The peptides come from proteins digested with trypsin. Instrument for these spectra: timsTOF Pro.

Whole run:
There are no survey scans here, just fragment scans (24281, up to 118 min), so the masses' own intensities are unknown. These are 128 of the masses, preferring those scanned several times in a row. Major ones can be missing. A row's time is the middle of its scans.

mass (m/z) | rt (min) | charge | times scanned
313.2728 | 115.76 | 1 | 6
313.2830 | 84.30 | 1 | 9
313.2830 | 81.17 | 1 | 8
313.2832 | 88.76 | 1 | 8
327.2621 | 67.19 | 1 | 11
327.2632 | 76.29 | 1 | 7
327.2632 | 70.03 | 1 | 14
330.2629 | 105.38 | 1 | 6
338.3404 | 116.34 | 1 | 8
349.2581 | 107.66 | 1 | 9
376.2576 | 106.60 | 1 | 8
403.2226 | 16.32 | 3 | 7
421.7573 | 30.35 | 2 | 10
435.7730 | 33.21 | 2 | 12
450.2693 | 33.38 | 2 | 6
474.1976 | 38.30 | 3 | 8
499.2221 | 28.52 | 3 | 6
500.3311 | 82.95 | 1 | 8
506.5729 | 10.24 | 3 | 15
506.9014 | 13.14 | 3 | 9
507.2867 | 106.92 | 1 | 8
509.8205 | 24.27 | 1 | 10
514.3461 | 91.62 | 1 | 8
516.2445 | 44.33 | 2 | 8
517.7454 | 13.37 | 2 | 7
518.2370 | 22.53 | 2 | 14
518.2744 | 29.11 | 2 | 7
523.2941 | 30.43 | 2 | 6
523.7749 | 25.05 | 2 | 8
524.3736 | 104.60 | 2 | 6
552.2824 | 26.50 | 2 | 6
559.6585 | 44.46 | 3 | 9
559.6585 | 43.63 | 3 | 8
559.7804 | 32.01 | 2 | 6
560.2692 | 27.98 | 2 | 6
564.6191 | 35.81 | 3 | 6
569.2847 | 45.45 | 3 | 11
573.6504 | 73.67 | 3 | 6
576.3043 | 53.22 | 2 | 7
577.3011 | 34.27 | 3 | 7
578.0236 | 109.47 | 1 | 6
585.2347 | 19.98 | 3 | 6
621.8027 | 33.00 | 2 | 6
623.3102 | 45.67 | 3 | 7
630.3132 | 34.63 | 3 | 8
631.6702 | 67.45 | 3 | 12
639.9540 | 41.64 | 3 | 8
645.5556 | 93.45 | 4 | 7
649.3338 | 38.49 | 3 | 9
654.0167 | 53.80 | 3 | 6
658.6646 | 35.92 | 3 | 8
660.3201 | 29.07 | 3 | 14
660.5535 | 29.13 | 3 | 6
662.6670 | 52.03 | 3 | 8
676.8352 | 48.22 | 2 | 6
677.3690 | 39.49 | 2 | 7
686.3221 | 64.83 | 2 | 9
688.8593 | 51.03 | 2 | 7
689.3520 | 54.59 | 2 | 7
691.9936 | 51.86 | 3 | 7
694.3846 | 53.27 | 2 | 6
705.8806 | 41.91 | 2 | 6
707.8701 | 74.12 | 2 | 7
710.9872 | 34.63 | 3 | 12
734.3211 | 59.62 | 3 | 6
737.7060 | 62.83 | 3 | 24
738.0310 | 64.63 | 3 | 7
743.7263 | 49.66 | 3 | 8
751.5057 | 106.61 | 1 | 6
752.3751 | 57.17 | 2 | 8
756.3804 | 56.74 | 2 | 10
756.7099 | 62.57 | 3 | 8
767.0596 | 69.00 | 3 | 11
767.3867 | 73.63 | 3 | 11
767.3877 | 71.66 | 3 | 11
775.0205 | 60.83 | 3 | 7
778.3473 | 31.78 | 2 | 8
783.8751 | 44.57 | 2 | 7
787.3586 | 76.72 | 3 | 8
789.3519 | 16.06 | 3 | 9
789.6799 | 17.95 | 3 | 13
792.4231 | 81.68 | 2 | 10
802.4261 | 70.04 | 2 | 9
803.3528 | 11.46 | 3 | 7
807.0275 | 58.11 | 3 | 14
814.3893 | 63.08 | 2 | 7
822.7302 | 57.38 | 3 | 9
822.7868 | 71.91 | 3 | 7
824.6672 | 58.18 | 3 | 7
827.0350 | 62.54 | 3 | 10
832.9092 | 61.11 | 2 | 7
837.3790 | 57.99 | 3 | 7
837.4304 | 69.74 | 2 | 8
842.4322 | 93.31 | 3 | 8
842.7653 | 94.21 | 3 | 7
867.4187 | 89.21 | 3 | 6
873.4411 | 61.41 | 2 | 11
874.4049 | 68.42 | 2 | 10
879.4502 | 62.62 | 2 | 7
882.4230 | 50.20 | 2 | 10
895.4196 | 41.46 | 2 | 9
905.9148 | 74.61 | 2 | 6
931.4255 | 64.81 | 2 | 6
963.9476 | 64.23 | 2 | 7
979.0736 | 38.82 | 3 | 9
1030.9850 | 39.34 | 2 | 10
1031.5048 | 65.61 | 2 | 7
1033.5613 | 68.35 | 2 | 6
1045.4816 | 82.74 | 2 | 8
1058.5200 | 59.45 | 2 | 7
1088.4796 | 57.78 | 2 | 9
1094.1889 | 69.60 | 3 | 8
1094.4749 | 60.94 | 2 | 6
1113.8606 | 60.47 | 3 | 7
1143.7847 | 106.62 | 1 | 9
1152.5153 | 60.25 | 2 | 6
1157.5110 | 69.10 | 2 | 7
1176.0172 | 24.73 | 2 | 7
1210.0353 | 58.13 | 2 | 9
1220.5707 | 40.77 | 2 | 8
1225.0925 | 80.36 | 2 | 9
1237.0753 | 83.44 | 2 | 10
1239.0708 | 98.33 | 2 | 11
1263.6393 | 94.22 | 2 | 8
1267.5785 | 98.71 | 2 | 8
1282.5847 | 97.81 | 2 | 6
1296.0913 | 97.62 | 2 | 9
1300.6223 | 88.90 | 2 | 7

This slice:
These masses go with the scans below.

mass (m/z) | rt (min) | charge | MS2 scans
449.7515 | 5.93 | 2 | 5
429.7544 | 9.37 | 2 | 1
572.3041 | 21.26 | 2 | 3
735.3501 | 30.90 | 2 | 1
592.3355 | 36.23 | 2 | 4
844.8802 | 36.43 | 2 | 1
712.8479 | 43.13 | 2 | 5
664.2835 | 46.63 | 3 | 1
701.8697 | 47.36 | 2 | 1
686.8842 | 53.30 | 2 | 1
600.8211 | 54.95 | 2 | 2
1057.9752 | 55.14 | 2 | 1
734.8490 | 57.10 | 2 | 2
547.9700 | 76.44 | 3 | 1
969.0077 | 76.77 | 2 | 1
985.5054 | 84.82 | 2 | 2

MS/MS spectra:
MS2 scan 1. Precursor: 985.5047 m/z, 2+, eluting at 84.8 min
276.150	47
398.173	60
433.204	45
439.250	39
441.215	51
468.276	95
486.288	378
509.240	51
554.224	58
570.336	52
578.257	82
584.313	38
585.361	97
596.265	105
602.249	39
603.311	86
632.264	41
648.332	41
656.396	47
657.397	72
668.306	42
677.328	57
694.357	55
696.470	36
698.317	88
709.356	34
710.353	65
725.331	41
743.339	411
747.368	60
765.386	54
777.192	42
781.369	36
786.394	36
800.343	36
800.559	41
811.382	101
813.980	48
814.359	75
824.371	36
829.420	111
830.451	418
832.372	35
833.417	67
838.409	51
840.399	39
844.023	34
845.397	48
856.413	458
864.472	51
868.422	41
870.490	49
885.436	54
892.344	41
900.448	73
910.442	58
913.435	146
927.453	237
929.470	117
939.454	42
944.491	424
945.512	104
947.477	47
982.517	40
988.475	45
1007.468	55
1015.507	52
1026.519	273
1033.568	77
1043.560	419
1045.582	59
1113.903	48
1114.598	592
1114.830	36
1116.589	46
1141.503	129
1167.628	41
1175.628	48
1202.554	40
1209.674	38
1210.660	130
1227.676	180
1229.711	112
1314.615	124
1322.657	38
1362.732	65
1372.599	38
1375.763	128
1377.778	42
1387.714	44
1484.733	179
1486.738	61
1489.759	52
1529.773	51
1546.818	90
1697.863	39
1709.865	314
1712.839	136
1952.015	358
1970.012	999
Best match: IFYGDFLAVNSSAVPIEK, 99%
Fragment annotation:
| m/z | ion |
|---|---|
| 276.150 | y2 |
| 486.288 | y4 |
| 585.361 | y5 |
| 656.396 | y6 |
| 830.451 | y8 |
| 944.491 | y9 |
| 1043.560 | y10 |
| 1114.598 | y11 |
| 1227.676 | y12 |
| 1489.759 | y14 |
| 1546.818 | y15 |
| 1709.865 | y16 |
| 596.265 | b5 |
| 743.339 | b6 |
| 856.413 | b7 |
| 927.453 | b8 |
| 1026.519 | b9 |
| 1314.615 | b12 |
| 1484.733 | b14 |
| 468.276 | y4-H2O |
| 1209.674 | y12-H2O |
| 1210.660 | y12-NH3 |
| 1529.773 | y15-NH3 |
| 765.386 | y15-NH3 2+ |
| 578.257 | b5-H2O |
| 725.331 | b6-H2O |
| 838.409 | b7-H2O |
| 1970.012 | parent |
| 433.204 | internal-GDFL |
| 439.250 | internal-VPIE |

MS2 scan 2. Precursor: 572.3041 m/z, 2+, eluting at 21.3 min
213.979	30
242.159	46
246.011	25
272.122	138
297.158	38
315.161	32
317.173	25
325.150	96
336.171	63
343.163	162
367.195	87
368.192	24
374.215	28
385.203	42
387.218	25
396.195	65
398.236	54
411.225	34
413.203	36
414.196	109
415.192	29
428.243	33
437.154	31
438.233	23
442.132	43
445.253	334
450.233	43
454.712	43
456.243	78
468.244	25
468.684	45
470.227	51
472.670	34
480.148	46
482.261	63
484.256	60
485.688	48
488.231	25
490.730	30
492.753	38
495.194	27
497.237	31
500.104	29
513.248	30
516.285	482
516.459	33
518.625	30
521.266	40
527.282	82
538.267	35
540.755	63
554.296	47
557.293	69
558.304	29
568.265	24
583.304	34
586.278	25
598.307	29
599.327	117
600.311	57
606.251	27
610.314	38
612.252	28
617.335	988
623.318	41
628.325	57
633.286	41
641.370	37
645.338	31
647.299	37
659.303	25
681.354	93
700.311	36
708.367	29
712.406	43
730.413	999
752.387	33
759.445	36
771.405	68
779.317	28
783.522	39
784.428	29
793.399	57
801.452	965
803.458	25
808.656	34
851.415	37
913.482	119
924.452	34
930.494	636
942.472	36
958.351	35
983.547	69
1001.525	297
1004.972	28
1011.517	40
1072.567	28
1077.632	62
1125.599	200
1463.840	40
Best match: AAAEALTAAQAR, 99%
Fragment annotation:
| m/z | ion |
|---|---|
| 374.215 | y3 |
| 445.253 | y4 |
| 516.285 | y5 |
| 617.335 | y6 |
| 730.413 | y7 |
| 801.452 | y8 |
| 930.494 | y9 |
| 1001.525 | y10 |
| 1072.567 | y11 |
| 343.163 | b4 |
| 414.196 | b5 |
| 527.282 | b6 |
| 628.325 | b7 |
| 599.327 | y6-H2O |
| 600.311 | y6-NH3 |
| 712.406 | y7-H2O |
| 784.428 | y8-NH3 |
| 913.482 | y9-NH3 |
| 492.753 | y10-NH3 2+ |
| 325.150 | b4-H2O |
| 396.195 | b5-H2O |
| 610.314 | b7-H2O |
| 681.354 | b8-H2O |
| 752.387 | b9-H2O |
| 272.122 | internal-AAE |
| 385.203 | internal-AEAL |

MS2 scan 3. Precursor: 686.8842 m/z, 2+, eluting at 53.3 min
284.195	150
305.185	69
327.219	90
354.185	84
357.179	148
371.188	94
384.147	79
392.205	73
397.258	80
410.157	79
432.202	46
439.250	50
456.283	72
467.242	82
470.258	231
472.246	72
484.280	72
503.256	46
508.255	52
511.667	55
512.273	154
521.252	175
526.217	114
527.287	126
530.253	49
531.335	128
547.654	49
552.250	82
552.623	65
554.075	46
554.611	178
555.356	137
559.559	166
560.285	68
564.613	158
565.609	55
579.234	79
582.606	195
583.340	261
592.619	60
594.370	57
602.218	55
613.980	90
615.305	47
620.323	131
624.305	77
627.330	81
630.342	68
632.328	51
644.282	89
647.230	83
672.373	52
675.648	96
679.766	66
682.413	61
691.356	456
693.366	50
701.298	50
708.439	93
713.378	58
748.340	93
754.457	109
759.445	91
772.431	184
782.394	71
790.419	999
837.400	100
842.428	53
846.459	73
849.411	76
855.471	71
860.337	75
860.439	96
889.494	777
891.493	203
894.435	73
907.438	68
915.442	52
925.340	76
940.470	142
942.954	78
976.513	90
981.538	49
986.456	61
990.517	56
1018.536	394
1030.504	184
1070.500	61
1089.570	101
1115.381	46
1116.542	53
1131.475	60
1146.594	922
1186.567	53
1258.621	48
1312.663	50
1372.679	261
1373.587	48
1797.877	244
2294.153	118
Best match: LLGAEVVAVESGTK, 99%
Fragment annotation:
| m/z | ion |
|---|---|
| 305.185 | y3 |
| 392.205 | y4 |
| 521.252 | y5 |
| 620.323 | y6 |
| 691.356 | y7 |
| 790.419 | y8 |
| 889.494 | y9 |
| 1018.536 | y10 |
| 1089.570 | y11 |
| 1146.594 | y12 |
| 630.342 | y13 2+ |
| 284.195 | b3 |
| 484.280 | b5 |
| 583.340 | b6 |
| 682.413 | b7 |
| 371.188 | internal-LGAE |

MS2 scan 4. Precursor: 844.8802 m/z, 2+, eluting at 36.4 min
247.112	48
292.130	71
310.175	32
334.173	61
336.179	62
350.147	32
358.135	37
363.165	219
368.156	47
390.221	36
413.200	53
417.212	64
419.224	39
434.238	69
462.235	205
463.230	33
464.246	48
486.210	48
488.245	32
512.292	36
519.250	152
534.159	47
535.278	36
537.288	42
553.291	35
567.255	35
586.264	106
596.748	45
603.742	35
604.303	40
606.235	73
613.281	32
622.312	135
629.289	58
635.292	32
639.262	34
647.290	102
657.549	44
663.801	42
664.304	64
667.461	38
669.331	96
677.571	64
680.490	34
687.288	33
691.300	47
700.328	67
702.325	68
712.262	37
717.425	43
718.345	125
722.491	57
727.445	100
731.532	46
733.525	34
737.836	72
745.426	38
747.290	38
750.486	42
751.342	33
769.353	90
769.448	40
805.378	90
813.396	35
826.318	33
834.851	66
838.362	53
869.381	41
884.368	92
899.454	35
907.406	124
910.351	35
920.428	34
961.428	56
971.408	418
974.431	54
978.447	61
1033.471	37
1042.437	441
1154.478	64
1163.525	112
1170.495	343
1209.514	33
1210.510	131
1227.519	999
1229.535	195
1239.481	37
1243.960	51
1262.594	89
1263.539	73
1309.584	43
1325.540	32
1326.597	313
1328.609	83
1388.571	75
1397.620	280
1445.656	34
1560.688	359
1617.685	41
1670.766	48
Best match: GAYAVGQASDM[Oxidation]SSFGPK, 99%
Fragment annotation:
| m/z | ion |
|---|---|
| 535.278 | y5 |
| 622.312 | y6 |
| 769.353 | y7 |
| 884.368 | y8 |
| 971.408 | y9 |
| 486.210 | y9 2+ |
| 1042.437 | y10 |
| 1170.495 | y11 |
| 1227.519 | y12 |
| 1326.597 | y13 |
| 663.801 | y13 2+ |
| 1397.620 | y14 |
| 1560.688 | y15 |
| 292.130 | b3 |
| 363.165 | b4 |
| 462.235 | b5 |
| 519.250 | b6 |
| 718.345 | b8 |
| 805.378 | b9 |
| 920.428 | b10 |
| 1154.478 | b12 |
| 1388.571 | b14 |
| 604.303 | y6-H2O |
| 751.342 | y7-H2O |
| 907.406 | y9-CH4SO |
| 978.447 | y10-CH4SO |
| 1163.525 | y12-CH4SO |
| 1209.514 | y12-H2O |
| 1210.510 | y12-NH3 |
| 1262.594 | y13-CH4SO |
| 1309.584 | y13-NH3 |
| 629.289 | b7-H2O |
| 700.328 | b8-H2O |
| 434.238 | a5 |
| 334.173 | internal-YAV |
| 664.304 | y13 2+ iso1 |

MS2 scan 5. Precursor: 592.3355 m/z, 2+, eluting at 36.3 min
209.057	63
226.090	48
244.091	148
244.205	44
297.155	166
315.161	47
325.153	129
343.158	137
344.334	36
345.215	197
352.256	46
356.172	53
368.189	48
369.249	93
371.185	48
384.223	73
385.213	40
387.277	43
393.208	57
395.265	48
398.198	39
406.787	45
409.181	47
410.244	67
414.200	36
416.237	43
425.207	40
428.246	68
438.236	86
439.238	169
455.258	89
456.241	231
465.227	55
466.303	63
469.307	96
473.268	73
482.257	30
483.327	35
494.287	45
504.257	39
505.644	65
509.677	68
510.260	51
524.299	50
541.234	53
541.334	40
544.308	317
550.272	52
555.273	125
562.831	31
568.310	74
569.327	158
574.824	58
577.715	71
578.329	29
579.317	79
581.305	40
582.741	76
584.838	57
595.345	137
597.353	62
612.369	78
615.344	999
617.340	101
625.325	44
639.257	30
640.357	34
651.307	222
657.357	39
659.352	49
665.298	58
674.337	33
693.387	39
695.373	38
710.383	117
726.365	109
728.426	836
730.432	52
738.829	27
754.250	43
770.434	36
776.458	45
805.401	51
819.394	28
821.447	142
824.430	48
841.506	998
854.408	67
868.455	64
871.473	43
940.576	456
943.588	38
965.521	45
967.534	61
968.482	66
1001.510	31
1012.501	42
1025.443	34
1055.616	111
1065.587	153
Best match: ENVLLAAQPTK, 99%
Fragment annotation:
| m/z | ion |
|---|---|
| 345.215 | y3 |
| 473.268 | y4 |
| 544.308 | y5 |
| 615.344 | y6 |
| 728.426 | y7 |
| 841.506 | y8 |
| 940.576 | y9 |
| 244.091 | b2 |
| 343.158 | b3 |
| 456.241 | b4 |
| 569.327 | b5 |
| 640.357 | b6 |
| 455.258 | y4-H2O |
| 325.153 | b3-H2O |
| 438.236 | b4-H2O |
| 693.387 | b7-H2O |
| 821.447 | b8-H2O |
| 315.161 | a3 |
| 428.246 | a4 |
| 541.334 | a5 |
| 612.369 | a6 |
| 297.155 | internal-AQP |
| 368.189 | internal-AAQP |
| 369.249 | internal-LLAA |
| 384.223 | internal-LAAQ |
| 398.198 | internal-AQPT |

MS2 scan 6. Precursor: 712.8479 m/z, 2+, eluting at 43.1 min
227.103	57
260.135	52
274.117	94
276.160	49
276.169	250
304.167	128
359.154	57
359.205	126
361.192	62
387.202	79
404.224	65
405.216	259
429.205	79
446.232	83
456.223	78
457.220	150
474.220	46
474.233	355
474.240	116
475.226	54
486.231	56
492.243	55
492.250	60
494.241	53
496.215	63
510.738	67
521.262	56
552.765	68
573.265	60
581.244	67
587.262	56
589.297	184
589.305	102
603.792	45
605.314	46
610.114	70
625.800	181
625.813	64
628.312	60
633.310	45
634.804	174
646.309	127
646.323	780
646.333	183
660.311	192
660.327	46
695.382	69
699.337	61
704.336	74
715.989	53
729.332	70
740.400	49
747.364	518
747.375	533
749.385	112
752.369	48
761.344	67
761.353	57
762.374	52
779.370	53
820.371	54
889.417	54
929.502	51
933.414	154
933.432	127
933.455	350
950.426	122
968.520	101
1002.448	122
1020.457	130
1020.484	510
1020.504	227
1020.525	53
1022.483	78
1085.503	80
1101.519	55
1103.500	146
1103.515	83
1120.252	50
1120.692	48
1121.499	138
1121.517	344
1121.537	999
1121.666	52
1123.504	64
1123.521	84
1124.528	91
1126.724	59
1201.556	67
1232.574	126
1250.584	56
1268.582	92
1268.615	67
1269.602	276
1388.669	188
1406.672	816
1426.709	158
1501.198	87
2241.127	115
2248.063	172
Best match: unknown

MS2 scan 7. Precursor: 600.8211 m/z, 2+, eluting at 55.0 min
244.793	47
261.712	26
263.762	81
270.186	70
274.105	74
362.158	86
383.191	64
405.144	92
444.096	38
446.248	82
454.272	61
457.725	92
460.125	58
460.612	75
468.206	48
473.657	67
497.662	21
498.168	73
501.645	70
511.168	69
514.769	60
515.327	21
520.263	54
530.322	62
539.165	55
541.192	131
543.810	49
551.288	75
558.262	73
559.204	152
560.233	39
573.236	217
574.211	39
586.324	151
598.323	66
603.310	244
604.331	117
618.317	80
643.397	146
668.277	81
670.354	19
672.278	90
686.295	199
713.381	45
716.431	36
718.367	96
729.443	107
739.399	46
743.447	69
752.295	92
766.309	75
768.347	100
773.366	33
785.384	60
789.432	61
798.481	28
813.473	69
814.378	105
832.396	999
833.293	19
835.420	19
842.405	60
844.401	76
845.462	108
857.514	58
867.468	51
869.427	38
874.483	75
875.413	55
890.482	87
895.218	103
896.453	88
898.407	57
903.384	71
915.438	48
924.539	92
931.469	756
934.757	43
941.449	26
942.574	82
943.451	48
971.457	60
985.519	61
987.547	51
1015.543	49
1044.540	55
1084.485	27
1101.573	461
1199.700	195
Best match: VGIVNDDDLLK, 99%
Fragment annotation:
| m/z | ion |
|---|---|
| 718.367 | y6 |
| 832.396 | y7 |
| 931.469 | y8 |
| 1044.540 | y9 |
| 1101.573 | y10 |
| 551.288 | y10 2+ |
| 270.186 | b3 |
| 598.323 | b6 |
| 941.449 | b9 |
| 814.378 | y7-H2O |
| 457.725 | y8-NH3 2+ |
| 460.125 | internal-NDDD |

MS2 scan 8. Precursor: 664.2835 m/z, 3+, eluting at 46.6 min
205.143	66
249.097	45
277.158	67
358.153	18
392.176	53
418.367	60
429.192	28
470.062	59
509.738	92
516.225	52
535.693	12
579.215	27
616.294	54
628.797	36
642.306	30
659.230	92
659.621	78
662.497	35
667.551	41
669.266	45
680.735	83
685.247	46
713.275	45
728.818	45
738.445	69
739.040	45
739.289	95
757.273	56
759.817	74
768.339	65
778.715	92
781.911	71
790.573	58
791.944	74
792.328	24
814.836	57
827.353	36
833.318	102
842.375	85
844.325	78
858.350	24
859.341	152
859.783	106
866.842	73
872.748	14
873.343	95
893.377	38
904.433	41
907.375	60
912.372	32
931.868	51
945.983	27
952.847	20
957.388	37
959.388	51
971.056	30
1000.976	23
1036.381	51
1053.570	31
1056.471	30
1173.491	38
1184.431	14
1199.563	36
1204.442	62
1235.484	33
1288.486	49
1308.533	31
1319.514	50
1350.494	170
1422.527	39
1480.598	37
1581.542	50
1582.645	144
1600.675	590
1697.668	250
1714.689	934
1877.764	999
Best match: LYDGSFHDVDSNEM[Oxidation]AFK, 95%
Fragment annotation:
| m/z | ion |
|---|---|
| 842.375 | y7 |
| 957.388 | y8 |
| 1056.471 | y9 |
| 1308.533 | y11 |
| 1714.689 | y15 |
| 1877.764 | y16 |
| 277.158 | b2 |
| 392.176 | b3 |
| 1697.668 | b15 |
| 1582.645 | y14-NH3 |

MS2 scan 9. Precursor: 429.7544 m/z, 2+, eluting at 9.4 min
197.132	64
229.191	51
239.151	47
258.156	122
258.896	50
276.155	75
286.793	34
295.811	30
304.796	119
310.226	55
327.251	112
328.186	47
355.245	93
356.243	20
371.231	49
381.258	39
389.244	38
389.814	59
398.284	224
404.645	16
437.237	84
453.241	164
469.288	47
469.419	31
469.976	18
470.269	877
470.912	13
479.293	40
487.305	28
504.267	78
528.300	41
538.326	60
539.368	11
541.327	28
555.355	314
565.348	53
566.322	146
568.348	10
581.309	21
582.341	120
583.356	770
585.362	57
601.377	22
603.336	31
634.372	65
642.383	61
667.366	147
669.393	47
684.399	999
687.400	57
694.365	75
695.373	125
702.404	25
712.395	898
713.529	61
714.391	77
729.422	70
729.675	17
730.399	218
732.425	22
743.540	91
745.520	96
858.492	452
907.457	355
Best match: RVVDLEK, 99%
Fragment annotation:
| m/z | ion |
|---|---|
| 276.155 | y2 |
| 389.244 | y3 |
| 504.267 | y4 |
| 603.336 | y5 |
| 702.404 | y6 |
| 355.245 | b3 |
| 470.269 | b4 |
| 583.356 | b5 |
| 712.395 | b6 |
| 371.231 | y3-H2O |
| 684.399 | y6-H2O |
| 239.151 | b2-NH3 |
| 453.241 | b4-NH3 |
| 565.348 | b5-H2O |
| 695.373 | b6-NH3 |
| 327.251 | a3 |
| 328.186 | internal-VDL |

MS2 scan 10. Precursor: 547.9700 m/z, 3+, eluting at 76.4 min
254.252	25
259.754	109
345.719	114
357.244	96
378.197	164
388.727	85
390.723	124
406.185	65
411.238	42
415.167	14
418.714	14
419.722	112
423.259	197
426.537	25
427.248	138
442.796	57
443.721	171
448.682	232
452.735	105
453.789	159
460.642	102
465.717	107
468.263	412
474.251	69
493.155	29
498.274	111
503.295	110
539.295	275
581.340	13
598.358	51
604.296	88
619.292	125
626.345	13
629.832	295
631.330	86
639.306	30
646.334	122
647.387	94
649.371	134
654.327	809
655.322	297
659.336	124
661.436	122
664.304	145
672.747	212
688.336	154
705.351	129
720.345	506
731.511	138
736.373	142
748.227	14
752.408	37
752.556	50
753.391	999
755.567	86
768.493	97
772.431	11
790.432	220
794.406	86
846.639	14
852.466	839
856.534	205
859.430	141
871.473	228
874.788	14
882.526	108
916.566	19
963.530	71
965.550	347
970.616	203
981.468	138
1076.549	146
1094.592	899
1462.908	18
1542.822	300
Best match: VATLYELVVDAGVHR, 99%
Fragment annotation:
| m/z | ion |
|---|---|
| 468.263 | y4 |
| 654.327 | y6 |
| 753.391 | y7 |
| 852.466 | y8 |
| 965.550 | y9 |
| 1094.592 | y10 |
| 1542.822 | y14 |
| 790.432 | b7 |
| 736.373 | y7-NH3 |
| 659.336 | b6-H2O |

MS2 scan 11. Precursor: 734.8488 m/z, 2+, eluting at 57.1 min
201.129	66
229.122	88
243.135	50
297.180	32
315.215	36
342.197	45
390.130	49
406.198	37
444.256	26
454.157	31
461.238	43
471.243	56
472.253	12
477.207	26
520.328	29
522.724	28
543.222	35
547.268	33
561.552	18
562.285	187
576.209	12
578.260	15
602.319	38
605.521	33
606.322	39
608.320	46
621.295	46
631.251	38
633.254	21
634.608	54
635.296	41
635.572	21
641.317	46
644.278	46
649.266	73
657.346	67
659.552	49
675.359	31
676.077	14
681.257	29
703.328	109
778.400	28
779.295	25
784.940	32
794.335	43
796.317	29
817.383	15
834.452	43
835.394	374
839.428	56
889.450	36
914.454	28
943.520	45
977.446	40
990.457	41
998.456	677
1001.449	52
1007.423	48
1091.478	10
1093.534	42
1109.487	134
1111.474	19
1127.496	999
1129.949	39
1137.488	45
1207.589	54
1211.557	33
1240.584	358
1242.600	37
Best match: DLIEYC[Carbamidomethyl]LTEGQK, 99%
Fragment annotation:
| m/z | ion |
|---|---|
| 461.238 | y4 |
| 562.285 | y5 |
| 675.359 | y6 |
| 835.394 | y7 |
| 998.456 | y8 |
| 1127.496 | y9 |
| 1240.584 | y10 |
| 342.197 | b3 |
| 471.243 | b4 |
| 794.335 | b6 |
| 657.346 | y6-H2O |
| 817.383 | y7-H2O |
| 1109.487 | y9-H2O |
| 990.457 | b8-H2O |
| 243.135 | internal-IE |
| 406.198 | internal-IEY |

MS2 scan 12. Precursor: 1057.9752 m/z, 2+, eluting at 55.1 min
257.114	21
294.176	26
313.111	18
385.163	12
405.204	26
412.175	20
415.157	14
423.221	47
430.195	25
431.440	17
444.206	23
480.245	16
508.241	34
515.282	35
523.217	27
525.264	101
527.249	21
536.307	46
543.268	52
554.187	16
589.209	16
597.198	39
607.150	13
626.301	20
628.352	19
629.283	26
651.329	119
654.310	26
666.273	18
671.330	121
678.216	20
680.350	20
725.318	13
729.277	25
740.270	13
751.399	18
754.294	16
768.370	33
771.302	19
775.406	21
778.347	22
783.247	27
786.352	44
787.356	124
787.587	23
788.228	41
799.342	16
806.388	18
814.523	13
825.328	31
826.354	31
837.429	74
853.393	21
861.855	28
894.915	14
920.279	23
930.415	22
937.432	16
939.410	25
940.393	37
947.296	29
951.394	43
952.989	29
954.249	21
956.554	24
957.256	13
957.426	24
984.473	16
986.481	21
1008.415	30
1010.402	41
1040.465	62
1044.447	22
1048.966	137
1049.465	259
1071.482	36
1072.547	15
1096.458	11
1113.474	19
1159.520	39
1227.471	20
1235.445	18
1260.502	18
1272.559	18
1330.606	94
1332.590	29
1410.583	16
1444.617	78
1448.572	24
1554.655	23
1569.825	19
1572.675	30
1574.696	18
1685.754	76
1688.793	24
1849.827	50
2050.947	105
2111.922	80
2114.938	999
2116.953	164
Best match: VDNTLQDGNSSM[Oxidation]SVDLEFK, 99%
Fragment annotation:
| m/z | ion |
|---|---|
| 294.176 | y2 |
| 423.221 | y3 |
| 536.307 | y4 |
| 651.329 | y5 |
| 837.429 | y7 |
| 984.473 | y8 |
| 1071.482 | y9 |
| 1272.559 | y11 |
| 1444.617 | y13 |
| 1572.675 | y14 |
| 1685.754 | y15 |
| 430.195 | b4 |
| 543.268 | b5 |
| 671.330 | b6 |
| 786.352 | b7 |
| 957.426 | b9 |
| 1044.447 | b10 |
| 405.204 | y3-H2O |
| 527.249 | y9-H2O 2+ |
| 1554.655 | y14-H2O |
| 778.347 | y14-NH3 2+ |
| 412.175 | b4-H2O |
| 525.264 | b5-H2O |
| 654.310 | b6-NH3 |
| 826.354 | b8-NH3 |
| 939.410 | b9-H2O |
| 940.393 | b9-NH3 |
| 1113.474 | b11-H2O |
| 1260.502 | b12-H2O |
| 515.282 | a5 |
| 1048.966 | parent-H2O 2+ |
| 1049.465 | parent-NH3 2+ |
| 2114.938 | parent |
| 415.157 | internal-QDGN |
| 444.206 | internal-DNTL |

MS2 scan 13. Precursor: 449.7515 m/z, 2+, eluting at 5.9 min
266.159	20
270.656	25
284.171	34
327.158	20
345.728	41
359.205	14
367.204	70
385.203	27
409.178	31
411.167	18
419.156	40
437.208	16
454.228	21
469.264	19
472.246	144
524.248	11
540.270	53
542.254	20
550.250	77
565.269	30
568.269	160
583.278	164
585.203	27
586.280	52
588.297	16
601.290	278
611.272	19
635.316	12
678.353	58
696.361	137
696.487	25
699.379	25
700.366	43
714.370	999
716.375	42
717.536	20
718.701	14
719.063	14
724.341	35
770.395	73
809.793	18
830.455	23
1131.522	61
Best match: ALLESTHK, 99%
Fragment annotation:
| m/z | ion |
|---|---|
| 284.171 | y2 |
| 472.246 | y4 |
| 601.290 | y5 |
| 714.370 | y6 |
| 266.159 | y2-H2O |
| 367.204 | y3-H2O |
| 583.278 | y5-H2O |
| 696.361 | y6-H2O |

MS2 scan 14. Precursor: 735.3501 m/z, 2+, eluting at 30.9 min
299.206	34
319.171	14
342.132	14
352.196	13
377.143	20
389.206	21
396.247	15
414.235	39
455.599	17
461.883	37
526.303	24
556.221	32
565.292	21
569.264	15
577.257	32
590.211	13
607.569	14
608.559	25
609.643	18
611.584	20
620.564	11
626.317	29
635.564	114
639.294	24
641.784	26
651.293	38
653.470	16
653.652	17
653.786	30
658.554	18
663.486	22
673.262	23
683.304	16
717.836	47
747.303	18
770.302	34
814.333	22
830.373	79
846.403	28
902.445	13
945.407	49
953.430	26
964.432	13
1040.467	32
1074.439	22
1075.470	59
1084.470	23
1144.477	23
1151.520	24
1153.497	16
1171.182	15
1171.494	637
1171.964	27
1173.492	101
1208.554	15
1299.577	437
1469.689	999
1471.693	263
Best match: GIKPEDFNSYGSR, 99%
Fragment annotation:
| m/z | ion |
|---|---|
| 319.171 | y3 |
| 569.264 | y5 |
| 683.304 | y6 |
| 830.373 | y7 |
| 945.407 | y8 |
| 1074.439 | y9 |
| 1171.494 | y10 |
| 1299.577 | y11 |
| 299.206 | b3 |
| 1151.520 | b10 |
| 1208.554 | b11 |
| 1153.497 | y10-H2O |
| 641.784 | y11-NH3 2+ |
| 639.294 | b12-H2O 2+ |
| 1469.689 | parent |
| 377.143 | internal-DFN |

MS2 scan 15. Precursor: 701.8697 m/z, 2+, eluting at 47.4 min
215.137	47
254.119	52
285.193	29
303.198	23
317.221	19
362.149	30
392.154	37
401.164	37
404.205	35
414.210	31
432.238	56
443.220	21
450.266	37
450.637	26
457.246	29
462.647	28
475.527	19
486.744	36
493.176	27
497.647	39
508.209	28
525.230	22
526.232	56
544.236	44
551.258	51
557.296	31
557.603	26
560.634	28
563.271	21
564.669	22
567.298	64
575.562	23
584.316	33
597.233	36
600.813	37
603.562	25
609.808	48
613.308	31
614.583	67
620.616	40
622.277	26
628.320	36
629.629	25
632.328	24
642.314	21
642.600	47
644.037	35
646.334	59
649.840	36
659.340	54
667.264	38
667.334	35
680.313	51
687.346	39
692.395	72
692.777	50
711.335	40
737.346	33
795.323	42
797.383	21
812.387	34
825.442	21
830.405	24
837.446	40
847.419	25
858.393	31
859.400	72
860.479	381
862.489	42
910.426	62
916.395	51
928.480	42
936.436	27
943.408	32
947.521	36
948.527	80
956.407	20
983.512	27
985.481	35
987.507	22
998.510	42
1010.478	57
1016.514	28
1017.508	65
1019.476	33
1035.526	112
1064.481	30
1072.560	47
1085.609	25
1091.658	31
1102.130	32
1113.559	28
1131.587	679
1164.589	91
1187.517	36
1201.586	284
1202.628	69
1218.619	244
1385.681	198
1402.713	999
Best match: SPSPSSPAFIEVGK, 90%
Fragment annotation:
| m/z | ion |
|---|---|
| 303.198 | y3 |
| 432.238 | y4 |
| 692.395 | y6 |
| 860.479 | y8 |
| 947.521 | y9 |
| 1131.587 | y11 |
| 1218.619 | y12 |
| 609.808 | y12 2+ |
| 711.335 | b8 |
| 858.393 | b9 |
| 1016.514 | y10-H2O |
| 1017.508 | y10-NH3 |
| 557.296 | y11-H2O 2+ |
| 1201.586 | y12-NH3 |
| 600.813 | y12-H2O 2+ |
| 649.840 | y13-NH3 2+ |
| 525.230 | b6-H2O |
| 622.277 | b7-H2O |
| 1402.713 | parent |

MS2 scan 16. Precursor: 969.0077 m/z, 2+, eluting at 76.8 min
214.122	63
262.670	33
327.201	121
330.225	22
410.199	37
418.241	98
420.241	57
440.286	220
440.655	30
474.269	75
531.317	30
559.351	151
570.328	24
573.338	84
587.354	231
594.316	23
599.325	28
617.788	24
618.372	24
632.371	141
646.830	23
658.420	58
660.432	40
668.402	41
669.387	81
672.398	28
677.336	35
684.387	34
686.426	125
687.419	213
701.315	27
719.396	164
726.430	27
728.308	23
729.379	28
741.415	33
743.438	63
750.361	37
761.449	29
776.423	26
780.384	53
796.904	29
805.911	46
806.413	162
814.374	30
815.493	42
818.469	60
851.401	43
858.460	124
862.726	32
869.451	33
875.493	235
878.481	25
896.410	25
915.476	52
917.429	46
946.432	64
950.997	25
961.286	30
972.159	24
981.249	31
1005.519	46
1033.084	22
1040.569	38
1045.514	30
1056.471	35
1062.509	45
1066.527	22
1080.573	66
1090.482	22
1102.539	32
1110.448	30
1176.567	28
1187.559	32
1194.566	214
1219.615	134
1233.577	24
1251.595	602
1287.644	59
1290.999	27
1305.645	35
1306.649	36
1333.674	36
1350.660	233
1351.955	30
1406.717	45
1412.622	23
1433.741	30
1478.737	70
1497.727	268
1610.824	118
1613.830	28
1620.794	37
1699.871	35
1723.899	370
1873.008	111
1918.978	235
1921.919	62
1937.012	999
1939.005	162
Best match: NVILFVGDGM[Oxidation]GVSTLTAAR, 75%
Fragment annotation:
| m/z | ion |
|---|---|
| 418.241 | y4 |
| 531.317 | y5 |
| 632.371 | y6 |
| 719.396 | y7 |
| 818.469 | y8 |
| 875.493 | y9 |
| 1194.566 | y12 |
| 1251.595 | y13 |
| 1350.660 | y14 |
| 1497.727 | y15 |
| 1610.824 | y16 |
| 805.911 | y16 2+ |
| 1723.899 | y17 |
| 214.122 | b2 |
| 327.201 | b3 |
| 440.286 | b4 |
| 587.354 | b5 |
| 686.426 | b6 |
| 743.438 | b7 |
| 858.460 | b8 |
| 915.476 | b9 |
| 1062.509 | b10 |
| 1305.645 | b13 |
| 1406.717 | b14 |
| 1005.519 | y10-NH3 |
| 1176.567 | y12-H2O |
| 1233.577 | y13-H2O |
| 617.788 | y13-NH3 2+ |
| 1433.741 | y15-CH4SO |
| 796.904 | y16-H2O 2+ |
| 570.328 | b5-NH3 |
| 668.402 | b6-H2O |
| 669.387 | b6-NH3 |
| 726.430 | b7-NH3 |
| 1045.514 | b10-NH3 |
| 1102.539 | b11-NH3 |
| 1287.644 | b13-H2O |
| 1937.012 | parent |
| 1306.649 | b13 iso1 |

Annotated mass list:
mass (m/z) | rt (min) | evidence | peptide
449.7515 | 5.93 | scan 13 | ALLESTHK
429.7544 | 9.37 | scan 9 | RVVDLEK
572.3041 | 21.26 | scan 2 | AAAEALTAAQAR
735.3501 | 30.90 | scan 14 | GIKPEDFNSYGSR
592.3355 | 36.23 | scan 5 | ENVLLAAQPTK
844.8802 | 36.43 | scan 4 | GAYAVGQASDM[Oxidation]SSFGPK
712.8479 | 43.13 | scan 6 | unassigned
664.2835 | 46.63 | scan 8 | LYDGSFHDVDSNEM[Oxidation]AFK
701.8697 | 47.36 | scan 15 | SPSPSSPAFIEVGK
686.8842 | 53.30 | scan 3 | LLGAEVVAVESGTK
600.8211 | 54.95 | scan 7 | VGIVNDDDLLK
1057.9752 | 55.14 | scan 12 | VDNTLQDGNSSM[Oxidation]SVDLEFK
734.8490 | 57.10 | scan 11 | DLIEYC[Carbamidomethyl]LTEGQK
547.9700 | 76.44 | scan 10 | VATLYELVVDAGVHR
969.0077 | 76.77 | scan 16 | NVILFVGDGM[Oxidation]GVSTLTAAR (uncertain)
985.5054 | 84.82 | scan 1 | IFYGDFLAVNSSAVPIEK